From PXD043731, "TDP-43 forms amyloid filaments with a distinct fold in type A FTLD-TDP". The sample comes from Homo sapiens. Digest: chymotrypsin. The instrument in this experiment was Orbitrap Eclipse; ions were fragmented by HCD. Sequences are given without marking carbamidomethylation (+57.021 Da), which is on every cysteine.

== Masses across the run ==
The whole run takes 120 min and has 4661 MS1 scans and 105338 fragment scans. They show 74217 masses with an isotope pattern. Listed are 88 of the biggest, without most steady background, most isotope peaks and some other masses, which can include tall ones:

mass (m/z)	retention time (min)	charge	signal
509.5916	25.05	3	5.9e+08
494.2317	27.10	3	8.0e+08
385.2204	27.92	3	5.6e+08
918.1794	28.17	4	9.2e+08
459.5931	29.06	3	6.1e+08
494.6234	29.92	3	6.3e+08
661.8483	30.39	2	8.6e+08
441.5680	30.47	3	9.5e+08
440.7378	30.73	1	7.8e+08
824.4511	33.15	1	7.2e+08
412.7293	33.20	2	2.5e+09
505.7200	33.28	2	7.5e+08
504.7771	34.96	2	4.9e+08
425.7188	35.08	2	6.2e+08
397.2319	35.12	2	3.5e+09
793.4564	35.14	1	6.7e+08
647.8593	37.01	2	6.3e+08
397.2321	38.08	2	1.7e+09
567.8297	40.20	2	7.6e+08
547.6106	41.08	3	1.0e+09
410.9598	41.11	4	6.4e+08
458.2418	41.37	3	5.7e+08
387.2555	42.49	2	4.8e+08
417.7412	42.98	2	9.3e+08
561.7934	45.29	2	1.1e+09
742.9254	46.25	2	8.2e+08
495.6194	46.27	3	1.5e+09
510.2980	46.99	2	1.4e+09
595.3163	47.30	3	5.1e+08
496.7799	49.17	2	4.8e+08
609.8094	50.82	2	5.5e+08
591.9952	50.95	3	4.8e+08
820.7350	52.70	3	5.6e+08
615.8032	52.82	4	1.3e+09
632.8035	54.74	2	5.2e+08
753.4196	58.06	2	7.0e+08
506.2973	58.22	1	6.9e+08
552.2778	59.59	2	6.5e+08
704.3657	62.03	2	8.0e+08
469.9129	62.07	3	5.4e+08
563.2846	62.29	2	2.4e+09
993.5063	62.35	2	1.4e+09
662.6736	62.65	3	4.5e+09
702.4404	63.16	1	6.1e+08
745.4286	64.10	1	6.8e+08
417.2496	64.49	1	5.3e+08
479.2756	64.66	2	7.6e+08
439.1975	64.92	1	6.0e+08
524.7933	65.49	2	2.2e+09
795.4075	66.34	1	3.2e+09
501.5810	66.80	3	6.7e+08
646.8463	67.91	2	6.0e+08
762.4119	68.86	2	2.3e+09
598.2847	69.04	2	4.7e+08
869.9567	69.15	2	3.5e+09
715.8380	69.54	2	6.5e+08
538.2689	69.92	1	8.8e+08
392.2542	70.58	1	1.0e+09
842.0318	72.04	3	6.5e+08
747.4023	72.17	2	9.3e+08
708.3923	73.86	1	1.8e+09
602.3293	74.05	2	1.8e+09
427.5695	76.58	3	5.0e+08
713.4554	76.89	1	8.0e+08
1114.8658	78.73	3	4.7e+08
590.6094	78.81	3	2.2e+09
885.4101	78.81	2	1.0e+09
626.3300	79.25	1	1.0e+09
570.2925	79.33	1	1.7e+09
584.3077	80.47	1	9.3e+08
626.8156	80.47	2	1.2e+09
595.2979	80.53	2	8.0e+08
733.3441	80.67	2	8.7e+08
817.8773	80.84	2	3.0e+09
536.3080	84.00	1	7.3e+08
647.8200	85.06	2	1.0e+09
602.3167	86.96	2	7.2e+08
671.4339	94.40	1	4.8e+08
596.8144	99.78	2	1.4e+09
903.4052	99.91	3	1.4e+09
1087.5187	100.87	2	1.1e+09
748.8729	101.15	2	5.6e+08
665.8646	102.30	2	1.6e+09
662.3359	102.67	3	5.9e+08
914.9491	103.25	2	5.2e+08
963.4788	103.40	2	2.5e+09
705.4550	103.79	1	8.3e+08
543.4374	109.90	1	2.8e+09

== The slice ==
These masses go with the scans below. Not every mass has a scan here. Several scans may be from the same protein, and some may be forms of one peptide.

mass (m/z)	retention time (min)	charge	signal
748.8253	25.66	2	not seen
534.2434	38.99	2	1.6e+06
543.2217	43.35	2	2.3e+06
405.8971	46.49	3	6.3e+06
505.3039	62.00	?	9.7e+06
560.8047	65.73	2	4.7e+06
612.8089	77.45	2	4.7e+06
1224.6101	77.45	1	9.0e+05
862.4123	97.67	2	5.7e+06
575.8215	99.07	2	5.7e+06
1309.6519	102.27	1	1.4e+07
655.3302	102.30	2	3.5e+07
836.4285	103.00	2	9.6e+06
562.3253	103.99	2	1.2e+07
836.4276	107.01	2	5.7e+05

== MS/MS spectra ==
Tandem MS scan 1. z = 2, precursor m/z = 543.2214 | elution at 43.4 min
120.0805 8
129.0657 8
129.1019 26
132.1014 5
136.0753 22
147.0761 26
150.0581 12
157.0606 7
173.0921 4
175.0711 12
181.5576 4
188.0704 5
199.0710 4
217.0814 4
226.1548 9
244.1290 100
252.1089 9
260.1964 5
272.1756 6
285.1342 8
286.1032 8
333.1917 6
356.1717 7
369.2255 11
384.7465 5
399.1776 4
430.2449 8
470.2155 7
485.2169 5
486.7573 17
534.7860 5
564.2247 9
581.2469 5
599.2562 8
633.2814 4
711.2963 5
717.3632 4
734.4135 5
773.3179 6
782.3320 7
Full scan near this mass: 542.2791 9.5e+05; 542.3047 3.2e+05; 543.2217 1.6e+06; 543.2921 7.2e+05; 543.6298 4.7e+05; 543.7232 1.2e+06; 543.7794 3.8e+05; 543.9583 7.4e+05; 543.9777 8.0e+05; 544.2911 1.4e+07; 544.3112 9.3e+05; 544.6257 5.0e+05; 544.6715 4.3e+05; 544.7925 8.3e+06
Putative peptide: SSEAFHNYM, almost certain
Protein: Reticulon-3 (RTN3, O95197)
Explained peaks:
120.0805 8 imm F
129.0657 8 unknown
129.1019 26 unknown
132.1014 5 unknown
136.0753 22 imm Y
147.0761 26 a2
150.0581 12 y1
157.0606 7 b2-H2O
173.0921 4 unknown
175.0711 12 b2
181.5576 4 unknown
188.0704 5 unknown
199.0710 4 unknown
217.0814 4 unknown
226.1548 9 unknown
244.1290 100 unknown
252.1089 9 unknown
260.1964 5 unknown
272.1756 6 unknown
285.1342 8 unknown
286.1032 8 b3-H2O
333.1917 6 unknown
356.1717 7 int(AFH)
369.2255 11 unknown
384.7465 5 unknown
399.1776 4 int(FHN)
430.2449 8 unknown
470.2155 7 int(AFHN)
485.2169 5 int(EAFH)
486.7573 17 unknown
534.7860 5 unknown
564.2247 9 y4
581.2469 5 unknown
599.2562 8 unknown
633.2814 4 unknown
711.2963 5 y5
717.3632 4 unknown
734.4135 5 unknown
773.3179 6 b7
782.3320 7 y6

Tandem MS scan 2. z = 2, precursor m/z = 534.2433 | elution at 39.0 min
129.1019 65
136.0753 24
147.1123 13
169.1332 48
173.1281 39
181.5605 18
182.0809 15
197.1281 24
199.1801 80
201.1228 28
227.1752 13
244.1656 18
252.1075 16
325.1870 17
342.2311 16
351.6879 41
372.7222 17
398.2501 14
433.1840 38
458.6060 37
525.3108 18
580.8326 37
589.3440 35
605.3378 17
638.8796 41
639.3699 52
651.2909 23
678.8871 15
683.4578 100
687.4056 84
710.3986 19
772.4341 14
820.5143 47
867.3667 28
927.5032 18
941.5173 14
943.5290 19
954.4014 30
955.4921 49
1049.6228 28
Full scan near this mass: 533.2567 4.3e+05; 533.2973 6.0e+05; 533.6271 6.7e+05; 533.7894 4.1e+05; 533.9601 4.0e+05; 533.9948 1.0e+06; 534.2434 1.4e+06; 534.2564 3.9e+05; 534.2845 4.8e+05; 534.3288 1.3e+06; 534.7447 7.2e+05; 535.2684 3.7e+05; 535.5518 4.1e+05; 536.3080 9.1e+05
Putative peptide: LSSEAFHNY, almost certain
Protein: Reticulon-3 (RTN3, O95197)
Explained peaks:
129.1019 65 unknown
136.0753 24 imm Y
147.1123 13 unknown
169.1332 48 unknown
173.1281 39 a2
181.5605 18 unknown
182.0809 15 y1
197.1281 24 unknown
199.1801 80 unknown
201.1228 28 b2
227.1752 13 unknown
244.1656 18 unknown
252.1075 16 unknown
325.1870 17 unknown
342.2311 16 unknown
351.6879 41 unknown
372.7222 17 unknown
398.2501 14 unknown
433.1840 38 y3
458.6060 37 unknown
525.3108 18 unknown
580.8326 37 unknown
589.3440 35 unknown
605.3378 17 unknown
638.8796 41 unknown
639.3699 52 unknown
651.2909 23 y5
678.8871 15 unknown
683.4578 100 unknown
687.4056 84 unknown
710.3986 19 unknown
772.4341 14 unknown
820.5143 47 unknown
867.3667 28 y7
927.5032 18 unknown
941.5173 14 unknown
943.5290 19 unknown
954.4014 30 y8
955.4921 49 unknown
1049.6228 28 unknown

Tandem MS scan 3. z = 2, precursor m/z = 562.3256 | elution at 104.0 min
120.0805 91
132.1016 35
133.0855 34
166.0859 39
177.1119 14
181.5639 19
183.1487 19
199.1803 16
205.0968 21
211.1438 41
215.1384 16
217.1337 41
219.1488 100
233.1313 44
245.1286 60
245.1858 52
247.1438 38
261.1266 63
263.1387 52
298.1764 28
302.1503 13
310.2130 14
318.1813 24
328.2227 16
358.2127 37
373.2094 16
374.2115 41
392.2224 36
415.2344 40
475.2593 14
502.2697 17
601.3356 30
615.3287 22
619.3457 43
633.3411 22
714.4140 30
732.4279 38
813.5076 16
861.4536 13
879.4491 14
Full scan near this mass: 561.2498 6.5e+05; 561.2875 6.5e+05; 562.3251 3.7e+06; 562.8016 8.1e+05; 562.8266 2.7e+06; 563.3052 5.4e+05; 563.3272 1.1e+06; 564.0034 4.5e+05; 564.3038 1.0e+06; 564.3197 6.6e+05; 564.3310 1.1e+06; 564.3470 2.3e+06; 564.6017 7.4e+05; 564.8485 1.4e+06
Putative peptide: VFGTTLIM[Oxidation]LL, highly likely
Protein: Reticulon-3 (RTN3, O95197)
Explained peaks:
120.0805 91 imm F
132.1016 35 y1
133.0855 34 unknown
166.0859 39 unknown
177.1119 14 unknown
181.5639 19 unknown
183.1487 19 unknown
199.1803 16 unknown
205.0968 21 unknown
211.1438 41 unknown
215.1384 16 unknown
217.1337 41 unknown
219.1488 100 a2
233.1313 44 unknown
245.1286 60 unknown
245.1858 52 y2
247.1438 38 b2
261.1266 63 unknown
263.1387 52 unknown
298.1764 28 unknown
302.1503 13 unknown
310.2130 14 unknown
318.1813 24 unknown
328.2227 16 y3-CH4SO
358.2127 37 unknown
373.2094 16 int(GTTL)
374.2115 41 y3-H2O
392.2224 36 y3
415.2344 40 unknown
475.2593 14 int(TLIM[Oxidation])
502.2697 17 unknown
601.3356 30 b6-H2O
615.3287 22 unknown
619.3457 43 b6
633.3411 22 unknown
714.4140 30 b7-H2O
732.4279 38 b7
813.5076 16 y8-CH4SO
861.4536 13 b8-H2O
879.4491 14 unknown

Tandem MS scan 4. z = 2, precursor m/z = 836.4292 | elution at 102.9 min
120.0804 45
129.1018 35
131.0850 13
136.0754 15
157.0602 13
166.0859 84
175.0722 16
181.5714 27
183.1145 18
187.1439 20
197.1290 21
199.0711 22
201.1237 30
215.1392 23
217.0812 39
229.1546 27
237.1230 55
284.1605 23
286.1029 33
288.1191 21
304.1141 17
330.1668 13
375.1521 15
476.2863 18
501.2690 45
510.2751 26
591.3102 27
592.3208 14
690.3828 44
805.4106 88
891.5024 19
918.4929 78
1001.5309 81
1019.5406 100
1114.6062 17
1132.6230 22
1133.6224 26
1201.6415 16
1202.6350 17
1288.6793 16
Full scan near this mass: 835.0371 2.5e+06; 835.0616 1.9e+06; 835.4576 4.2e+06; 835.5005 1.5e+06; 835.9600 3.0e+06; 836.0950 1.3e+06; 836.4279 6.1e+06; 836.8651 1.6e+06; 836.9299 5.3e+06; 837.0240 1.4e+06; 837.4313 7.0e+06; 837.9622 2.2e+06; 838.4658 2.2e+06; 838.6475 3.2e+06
Putative peptide: KAYLDVDITLSSEAF, almost certain
Protein: Reticulon-3 (RTN3, O95197)
Explained peaks:
120.0804 45 imm F
129.1018 35 unknown
131.0850 13 unknown
136.0754 15 imm Y
157.0602 13 int(SS-H2O)
166.0859 84 y1
175.0722 16 int(SS)
181.5714 27 unknown
183.1145 18 b2-NH3
187.1439 20 int(IT-CO)
197.1290 21 int(IT-H2O)
199.0711 22 int(SE-H2O)
201.1237 30 int(LS)
215.1392 23 int(IT)
217.0812 39 int(SE)
229.1546 27 unknown
237.1230 55 y2
284.1605 23 unknown
286.1029 33 int(SSE-H2O)
288.1191 21 int(SEA)
304.1141 17 int(SSE)
330.1668 13 int(DIT)
375.1521 15 int(SSEA)
476.2863 18 b4
501.2690 45 b9-H2O++
510.2751 26 b9++
591.3102 27 b5
592.3208 14 unknown
690.3828 44 b6
805.4106 88 b7
891.5024 19 unknown
918.4929 78 b8
1001.5309 81 b9-H2O
1019.5406 100 b9
1114.6062 17 b10-H2O
1132.6230 22 b10
1133.6224 26 b10 isotope
1201.6415 16 b11-H2O
1202.6350 17 b11-NH3
1288.6793 16 b12-H2O

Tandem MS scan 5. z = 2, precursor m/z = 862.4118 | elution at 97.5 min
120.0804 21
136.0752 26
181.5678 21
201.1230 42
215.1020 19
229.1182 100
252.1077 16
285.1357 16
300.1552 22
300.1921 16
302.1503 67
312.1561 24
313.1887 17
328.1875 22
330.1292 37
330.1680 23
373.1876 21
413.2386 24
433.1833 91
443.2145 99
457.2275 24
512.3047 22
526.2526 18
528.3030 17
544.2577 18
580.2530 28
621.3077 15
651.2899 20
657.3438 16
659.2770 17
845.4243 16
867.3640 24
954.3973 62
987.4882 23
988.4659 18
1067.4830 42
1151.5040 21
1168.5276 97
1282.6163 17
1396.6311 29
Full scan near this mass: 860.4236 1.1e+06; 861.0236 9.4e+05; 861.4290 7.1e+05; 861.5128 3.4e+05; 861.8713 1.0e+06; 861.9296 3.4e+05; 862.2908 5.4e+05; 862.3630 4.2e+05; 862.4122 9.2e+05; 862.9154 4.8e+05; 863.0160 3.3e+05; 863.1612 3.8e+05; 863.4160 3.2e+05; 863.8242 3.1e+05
Relative to scan 2, the neutral mass is about 656.34 Da heavier. Shared peaks include scan 2's y3, y5, y7 and y8.
Putative peptide: LDVDITLSSEAFHNY, almost certain
Protein: Reticulon-3 (RTN3, O95197)
Explained peaks:
120.0804 21 imm F
136.0752 26 imm Y
181.5678 21 unknown
201.1230 42 a2
215.1020 19 int(DV)
229.1182 100 b2
252.1077 16 int(HN)
285.1357 16 int(FH)
300.1552 22 unknown
300.1921 16 a3
302.1503 67 unknown
312.1561 24 int(DIT-H2O)
313.1887 17 unknown
328.1875 22 b3
330.1292 37 int(DVD)
330.1680 23 int(DIT)
373.1876 21 unknown
413.2386 24 unknown
433.1833 91 y3
443.2145 99 b4
457.2275 24 unknown
512.3047 22 unknown
526.2526 18 unknown
528.3030 17 unknown
544.2577 18 unknown
580.2530 28 y4
621.3077 15 unknown
651.2899 20 y5
657.3438 16 b6
659.2770 17 unknown
845.4243 16 unknown
867.3640 24 y7
954.3973 62 y8
987.4882 23 unknown
988.4659 18 unknown
1067.4830 42 y9
1151.5040 21 y10-NH3
1168.5276 97 y10
1282.6163 17 unknown
1396.6311 29 y12

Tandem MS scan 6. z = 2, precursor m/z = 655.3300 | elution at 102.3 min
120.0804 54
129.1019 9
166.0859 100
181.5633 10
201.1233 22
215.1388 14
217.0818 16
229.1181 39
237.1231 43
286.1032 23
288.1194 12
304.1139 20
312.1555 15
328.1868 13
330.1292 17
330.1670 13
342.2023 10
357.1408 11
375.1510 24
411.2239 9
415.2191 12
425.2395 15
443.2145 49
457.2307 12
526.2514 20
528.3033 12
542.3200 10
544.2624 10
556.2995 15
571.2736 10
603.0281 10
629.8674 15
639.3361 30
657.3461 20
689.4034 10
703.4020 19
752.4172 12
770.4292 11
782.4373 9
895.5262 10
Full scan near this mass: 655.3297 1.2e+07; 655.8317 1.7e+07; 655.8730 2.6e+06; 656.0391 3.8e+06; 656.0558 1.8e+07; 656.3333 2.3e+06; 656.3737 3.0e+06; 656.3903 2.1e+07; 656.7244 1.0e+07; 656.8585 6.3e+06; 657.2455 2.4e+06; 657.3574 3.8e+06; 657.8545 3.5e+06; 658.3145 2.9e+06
Compared with scan 4, the neutral mass is about 362.20 Da lighter. The peaks in common include scan 4's y1 and y2. Moved by the same mass: that scan's b5 to 229.1181 (b2 here), b6 to 328.1868 (b3 here), b7 to 443.2145 (b4 here), b8 to 556.2995 (b5 here), b9 to 657.3461 (b6 here).
Putative peptide: LDVDITLSSEAF, almost certain
Protein: Reticulon-3 (RTN3, O95197)
Explained peaks:
120.0804 54 imm F
129.1019 9 unknown
166.0859 100 y1
181.5633 10 unknown
201.1233 22 a2
215.1388 14 int(IT)
217.0818 16 int(SE)
229.1181 39 b2
237.1231 43 y2
286.1032 23 int(SSE-H2O)
288.1194 12 int(SEA)
304.1139 20 int(SSE)
312.1555 15 int(DIT-H2O)
328.1868 13 b3
330.1292 17 int(DVD)
330.1670 13 int(DIT)
342.2023 10 unknown
357.1408 11 unknown
375.1510 24 int(SSEA)
411.2239 9 unknown
415.2191 12 a4
425.2395 15 unknown
443.2145 49 b4
457.2307 12 unknown
526.2514 20 unknown
528.3033 12 a5
542.3200 10 unknown
544.2624 10 unknown
556.2995 15 b5
571.2736 10 unknown
603.0281 10 unknown
629.8674 15 unknown
639.3361 30 b6-H2O
657.3461 20 b6
689.4034 10 unknown
703.4020 19 unknown
752.4172 12 b7-H2O
770.4292 11 b7
782.4373 9 unknown
895.5262 10 unknown

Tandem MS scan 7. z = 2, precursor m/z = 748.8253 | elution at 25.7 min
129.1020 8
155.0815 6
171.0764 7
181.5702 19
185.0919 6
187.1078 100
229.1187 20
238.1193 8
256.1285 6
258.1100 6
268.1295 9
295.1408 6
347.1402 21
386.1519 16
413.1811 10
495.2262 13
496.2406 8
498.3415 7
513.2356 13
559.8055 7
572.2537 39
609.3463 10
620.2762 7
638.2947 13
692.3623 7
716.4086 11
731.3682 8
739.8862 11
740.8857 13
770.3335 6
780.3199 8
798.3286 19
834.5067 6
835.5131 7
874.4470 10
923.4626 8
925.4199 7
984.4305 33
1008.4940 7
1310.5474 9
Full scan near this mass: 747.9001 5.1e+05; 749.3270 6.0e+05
Putative peptide: GAEPSAPGGGGSPGACPA, highly likely
Protein: Reticulon-3 (RTN3, O95197)
Explained peaks:
129.1020 8 unknown
155.0815 6 int(PG)
171.0764 7 unknown
181.5702 19 unknown
185.0919 6 int(PS)
187.1078 100 y2
229.1187 20 unknown
238.1193 8 int(PSA-H2O)
256.1285 6 int(PSA)
258.1100 6 b3
268.1295 9 unknown
295.1408 6 unknown
347.1402 21 y3
386.1519 16 int(PGAC)
413.1811 10 int(PGGGGS)
495.2262 13 b6-H2O
496.2406 8 unknown
498.3415 7 unknown
513.2356 13 b6
559.8055 7 unknown
572.2537 39 y6
609.3463 10 unknown
620.2762 7 unknown
638.2947 13 unknown
692.3623 7 unknown
716.4086 11 unknown
731.3682 8 unknown
739.8862 11 unknown
740.8857 13 unknown
770.3335 6 unknown
780.3199 8 unknown
798.3286 19 unknown
834.5067 6 unknown
835.5131 7 unknown
874.4470 10 unknown
923.4626 8 unknown
925.4199 7 b12
984.4305 33 y12
1008.4940 7 unknown
1310.5474 9 b16

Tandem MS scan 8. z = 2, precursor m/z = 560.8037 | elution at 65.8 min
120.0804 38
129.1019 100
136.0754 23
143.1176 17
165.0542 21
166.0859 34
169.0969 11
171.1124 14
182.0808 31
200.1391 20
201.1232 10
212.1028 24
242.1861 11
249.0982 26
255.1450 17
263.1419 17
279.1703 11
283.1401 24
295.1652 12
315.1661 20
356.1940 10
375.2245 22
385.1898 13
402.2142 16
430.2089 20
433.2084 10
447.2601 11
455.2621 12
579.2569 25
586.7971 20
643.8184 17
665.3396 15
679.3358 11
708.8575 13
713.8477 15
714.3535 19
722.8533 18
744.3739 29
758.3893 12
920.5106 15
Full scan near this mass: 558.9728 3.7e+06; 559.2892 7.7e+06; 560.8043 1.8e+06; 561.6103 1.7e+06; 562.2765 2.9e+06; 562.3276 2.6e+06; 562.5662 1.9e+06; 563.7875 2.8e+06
Putative peptide: AVAGGVVNSALY, highly likely
Protein: Prohibitin 1 (PHB1, P35232)
Explained peaks:
120.0804 38 unknown
129.1019 100 unknown
136.0754 23 imm Y
143.1176 17 a2
165.0542 21 unknown
166.0859 34 unknown
169.0969 11 unknown
171.1124 14 b2
182.0808 31 y1
200.1391 20 unknown
201.1232 10 unknown
212.1028 24 unknown
242.1861 11 unknown
249.0982 26 unknown
255.1450 17 unknown
263.1419 17 unknown
279.1703 11 unknown
283.1401 24 unknown
295.1652 12 y2
315.1661 20 unknown
356.1940 10 b5
375.2245 22 unknown
385.1898 13 unknown
402.2142 16 unknown
430.2089 20 unknown
433.2084 10 unknown
447.2601 11 unknown
455.2621 12 b6
579.2569 25 unknown
586.7971 20 unknown
643.8184 17 unknown
665.3396 15 unknown
679.3358 11 unknown
708.8575 13 unknown
713.8477 15 unknown
714.3535 19 unknown
722.8533 18 unknown
744.3739 29 unknown
758.3893 12 unknown
920.5106 15 unknown

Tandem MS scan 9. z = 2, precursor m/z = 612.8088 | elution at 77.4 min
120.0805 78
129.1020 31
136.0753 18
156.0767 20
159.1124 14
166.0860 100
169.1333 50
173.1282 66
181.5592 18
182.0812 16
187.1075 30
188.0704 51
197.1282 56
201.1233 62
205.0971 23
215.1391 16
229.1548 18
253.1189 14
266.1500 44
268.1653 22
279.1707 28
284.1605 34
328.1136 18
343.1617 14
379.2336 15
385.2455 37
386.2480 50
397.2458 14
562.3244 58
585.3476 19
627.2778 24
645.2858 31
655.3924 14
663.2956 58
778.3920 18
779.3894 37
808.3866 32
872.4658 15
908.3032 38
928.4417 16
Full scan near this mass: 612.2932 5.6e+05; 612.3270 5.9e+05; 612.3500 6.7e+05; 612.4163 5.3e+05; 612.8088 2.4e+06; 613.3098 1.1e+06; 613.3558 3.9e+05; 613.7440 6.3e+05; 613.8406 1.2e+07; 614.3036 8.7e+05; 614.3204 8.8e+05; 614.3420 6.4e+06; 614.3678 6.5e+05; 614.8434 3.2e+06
Putative peptide: VSSSSSQPVSLF, highly likely
Protein: Reticulon-3 (RTN3, O95197)
Explained peaks:
120.0805 78 imm F
129.1020 31 unknown
136.0753 18 unknown
156.0767 20 unknown
159.1124 14 a2
166.0860 100 y1
169.1333 50 unknown
173.1282 66 unknown
181.5592 18 unknown
182.0812 16 unknown
187.1075 30 b2
188.0704 51 unknown
197.1282 56 unknown
201.1233 62 unknown
205.0971 23 unknown
215.1391 16 unknown
229.1548 18 unknown
253.1189 14 unknown
266.1500 44 int(PVS-H2O)
268.1653 22 unknown
279.1707 28 y2
284.1605 34 int(PVS)
328.1136 18 unknown
343.1617 14 b4-H2O
379.2336 15 unknown
385.2455 37 unknown
386.2480 50 unknown
397.2458 14 int(PVSL)
562.3244 58 y5
585.3476 19 unknown
627.2778 24 unknown
645.2858 31 b7-H2O
655.3924 14 unknown
663.2956 58 b7
778.3920 18 unknown
779.3894 37 unknown
808.3866 32 unknown
872.4658 15 unknown
908.3032 38 unknown
928.4417 16 b10-H2O

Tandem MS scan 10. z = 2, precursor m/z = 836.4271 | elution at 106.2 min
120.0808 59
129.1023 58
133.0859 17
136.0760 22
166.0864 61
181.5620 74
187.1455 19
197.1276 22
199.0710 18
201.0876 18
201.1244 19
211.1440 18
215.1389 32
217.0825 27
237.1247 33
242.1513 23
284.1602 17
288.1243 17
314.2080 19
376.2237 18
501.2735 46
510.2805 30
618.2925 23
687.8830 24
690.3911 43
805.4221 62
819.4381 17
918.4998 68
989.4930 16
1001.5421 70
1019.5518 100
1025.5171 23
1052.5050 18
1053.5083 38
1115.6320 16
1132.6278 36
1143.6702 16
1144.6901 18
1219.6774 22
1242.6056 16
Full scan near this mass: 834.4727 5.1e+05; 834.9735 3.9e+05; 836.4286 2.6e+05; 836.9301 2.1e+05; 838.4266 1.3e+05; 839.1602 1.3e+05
The same precursor as scan 4, but 3 min later. Recurring here: that scan's b6, b7, b8, b9, b9++, b10, y1 and y2.
Putative peptide: KAYLDVDITLSSEAF, almost certain
Protein: Reticulon-3 (RTN3, O95197)
Explained peaks:
120.0808 59 imm F
129.1023 58 unknown
133.0859 17 unknown
136.0760 22 imm Y
166.0864 61 y1
181.5620 74 unknown
187.1455 19 unknown
197.1276 22 unknown
199.0710 18 unknown
201.0876 18 int(EA)
201.1244 19 int(LS)
211.1440 18 unknown
215.1389 32 unknown
217.0825 27 int(SE)
237.1247 33 y2
242.1513 23 unknown
284.1602 17 unknown
288.1243 17 int(SEA)
314.2080 19 unknown
376.2237 18 unknown
501.2735 46 b9-H2O++
510.2805 30 b9++
618.2925 23 unknown
687.8830 24 unknown
690.3911 43 b6
805.4221 62 b7
819.4381 17 unknown
918.4998 68 b8
989.4930 16 unknown
1001.5421 70 b9-H2O
1019.5518 100 b9
1025.5171 23 unknown
1052.5050 18 unknown
1053.5083 38 unknown
1115.6320 16 b10-NH3
1132.6278 36 b10
1143.6702 16 unknown
1144.6901 18 unknown
1219.6774 22 b11
1242.6056 16 unknown

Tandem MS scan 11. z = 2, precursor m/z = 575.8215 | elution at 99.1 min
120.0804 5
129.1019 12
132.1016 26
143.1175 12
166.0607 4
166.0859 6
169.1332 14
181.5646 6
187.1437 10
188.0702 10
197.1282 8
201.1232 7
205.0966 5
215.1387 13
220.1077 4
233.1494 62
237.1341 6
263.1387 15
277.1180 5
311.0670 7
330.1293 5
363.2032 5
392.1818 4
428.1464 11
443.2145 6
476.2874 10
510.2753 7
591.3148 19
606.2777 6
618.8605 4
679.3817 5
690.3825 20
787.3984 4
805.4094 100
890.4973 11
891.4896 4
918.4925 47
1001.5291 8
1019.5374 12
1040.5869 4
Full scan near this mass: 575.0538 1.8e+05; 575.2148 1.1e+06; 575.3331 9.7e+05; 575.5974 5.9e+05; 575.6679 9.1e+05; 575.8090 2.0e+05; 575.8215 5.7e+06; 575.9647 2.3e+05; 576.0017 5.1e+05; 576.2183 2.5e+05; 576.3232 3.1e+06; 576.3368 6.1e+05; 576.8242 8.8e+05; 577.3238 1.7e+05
Against scan 10, this peptide measures about 521.21 Da lighter. Shared peaks include scan 10's b6, b7, b8, b9 and b9++.
Putative peptide: KAYLDVDITL, almost certain
Protein: Reticulon-3 (RTN3, O95197)
Explained peaks:
120.0804 5 unknown
129.1019 12 unknown
132.1016 26 y1
143.1175 12 unknown
166.0607 4 unknown
166.0859 6 unknown
169.1332 14 unknown
181.5646 6 unknown
187.1437 10 unknown
188.0702 10 unknown
197.1282 8 unknown
201.1232 7 unknown
205.0966 5 unknown
215.1387 13 y2-H2O
220.1077 4 unknown
233.1494 62 y2
237.1341 6 unknown
263.1387 15 unknown
277.1180 5 unknown
311.0670 7 unknown
330.1293 5 int(DVD)
363.2032 5 b3
392.1818 4 int(YLD)
428.1464 11 unknown
443.2145 6 int(LDVD)
476.2874 10 b4
510.2753 7 b9++
591.3148 19 b5
606.2777 6 unknown
618.8605 4 unknown
679.3817 5 unknown
690.3825 20 b6
787.3984 4 b7-H2O
805.4094 100 b7
890.4973 11 a8
891.4896 4 unknown
918.4925 47 b8
1001.5291 8 b9-H2O
1019.5374 12 b9
1040.5869 4 unknown

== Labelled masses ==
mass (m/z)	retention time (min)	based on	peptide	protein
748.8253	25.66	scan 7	GAEPSAPGGGGSPGACPA	RTN3
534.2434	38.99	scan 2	LSSEAFHNY	RTN3
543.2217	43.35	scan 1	SSEAFHNYM	RTN3
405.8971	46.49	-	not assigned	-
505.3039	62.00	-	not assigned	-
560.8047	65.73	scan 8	AVAGGVVNSALY	PHB1
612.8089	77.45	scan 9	VSSSSSQPVSLF	RTN3
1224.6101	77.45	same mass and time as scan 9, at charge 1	VSSSSSQPVSLF	RTN3
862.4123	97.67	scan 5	LDVDITLSSEAFHNY	RTN3
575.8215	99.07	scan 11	KAYLDVDITL	RTN3
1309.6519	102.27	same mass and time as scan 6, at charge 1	LDVDITLSSEAF	RTN3
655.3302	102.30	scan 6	LDVDITLSSEAF	RTN3
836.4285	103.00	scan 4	KAYLDVDITLSSEAF	RTN3
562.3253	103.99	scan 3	VFGTTLIM[Oxidation]LL	RTN3
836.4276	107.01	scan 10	KAYLDVDITLSSEAF	RTN3

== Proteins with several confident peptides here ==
- Scans 1, 2, 3, 4, 5, 6, 7, 9, 10 and 11: 9 peptides of Reticulon-3 (RTN3, O95197). These scans cover residues 19-36, 51-62, 859-868 and 913-931 of its 1032 residues.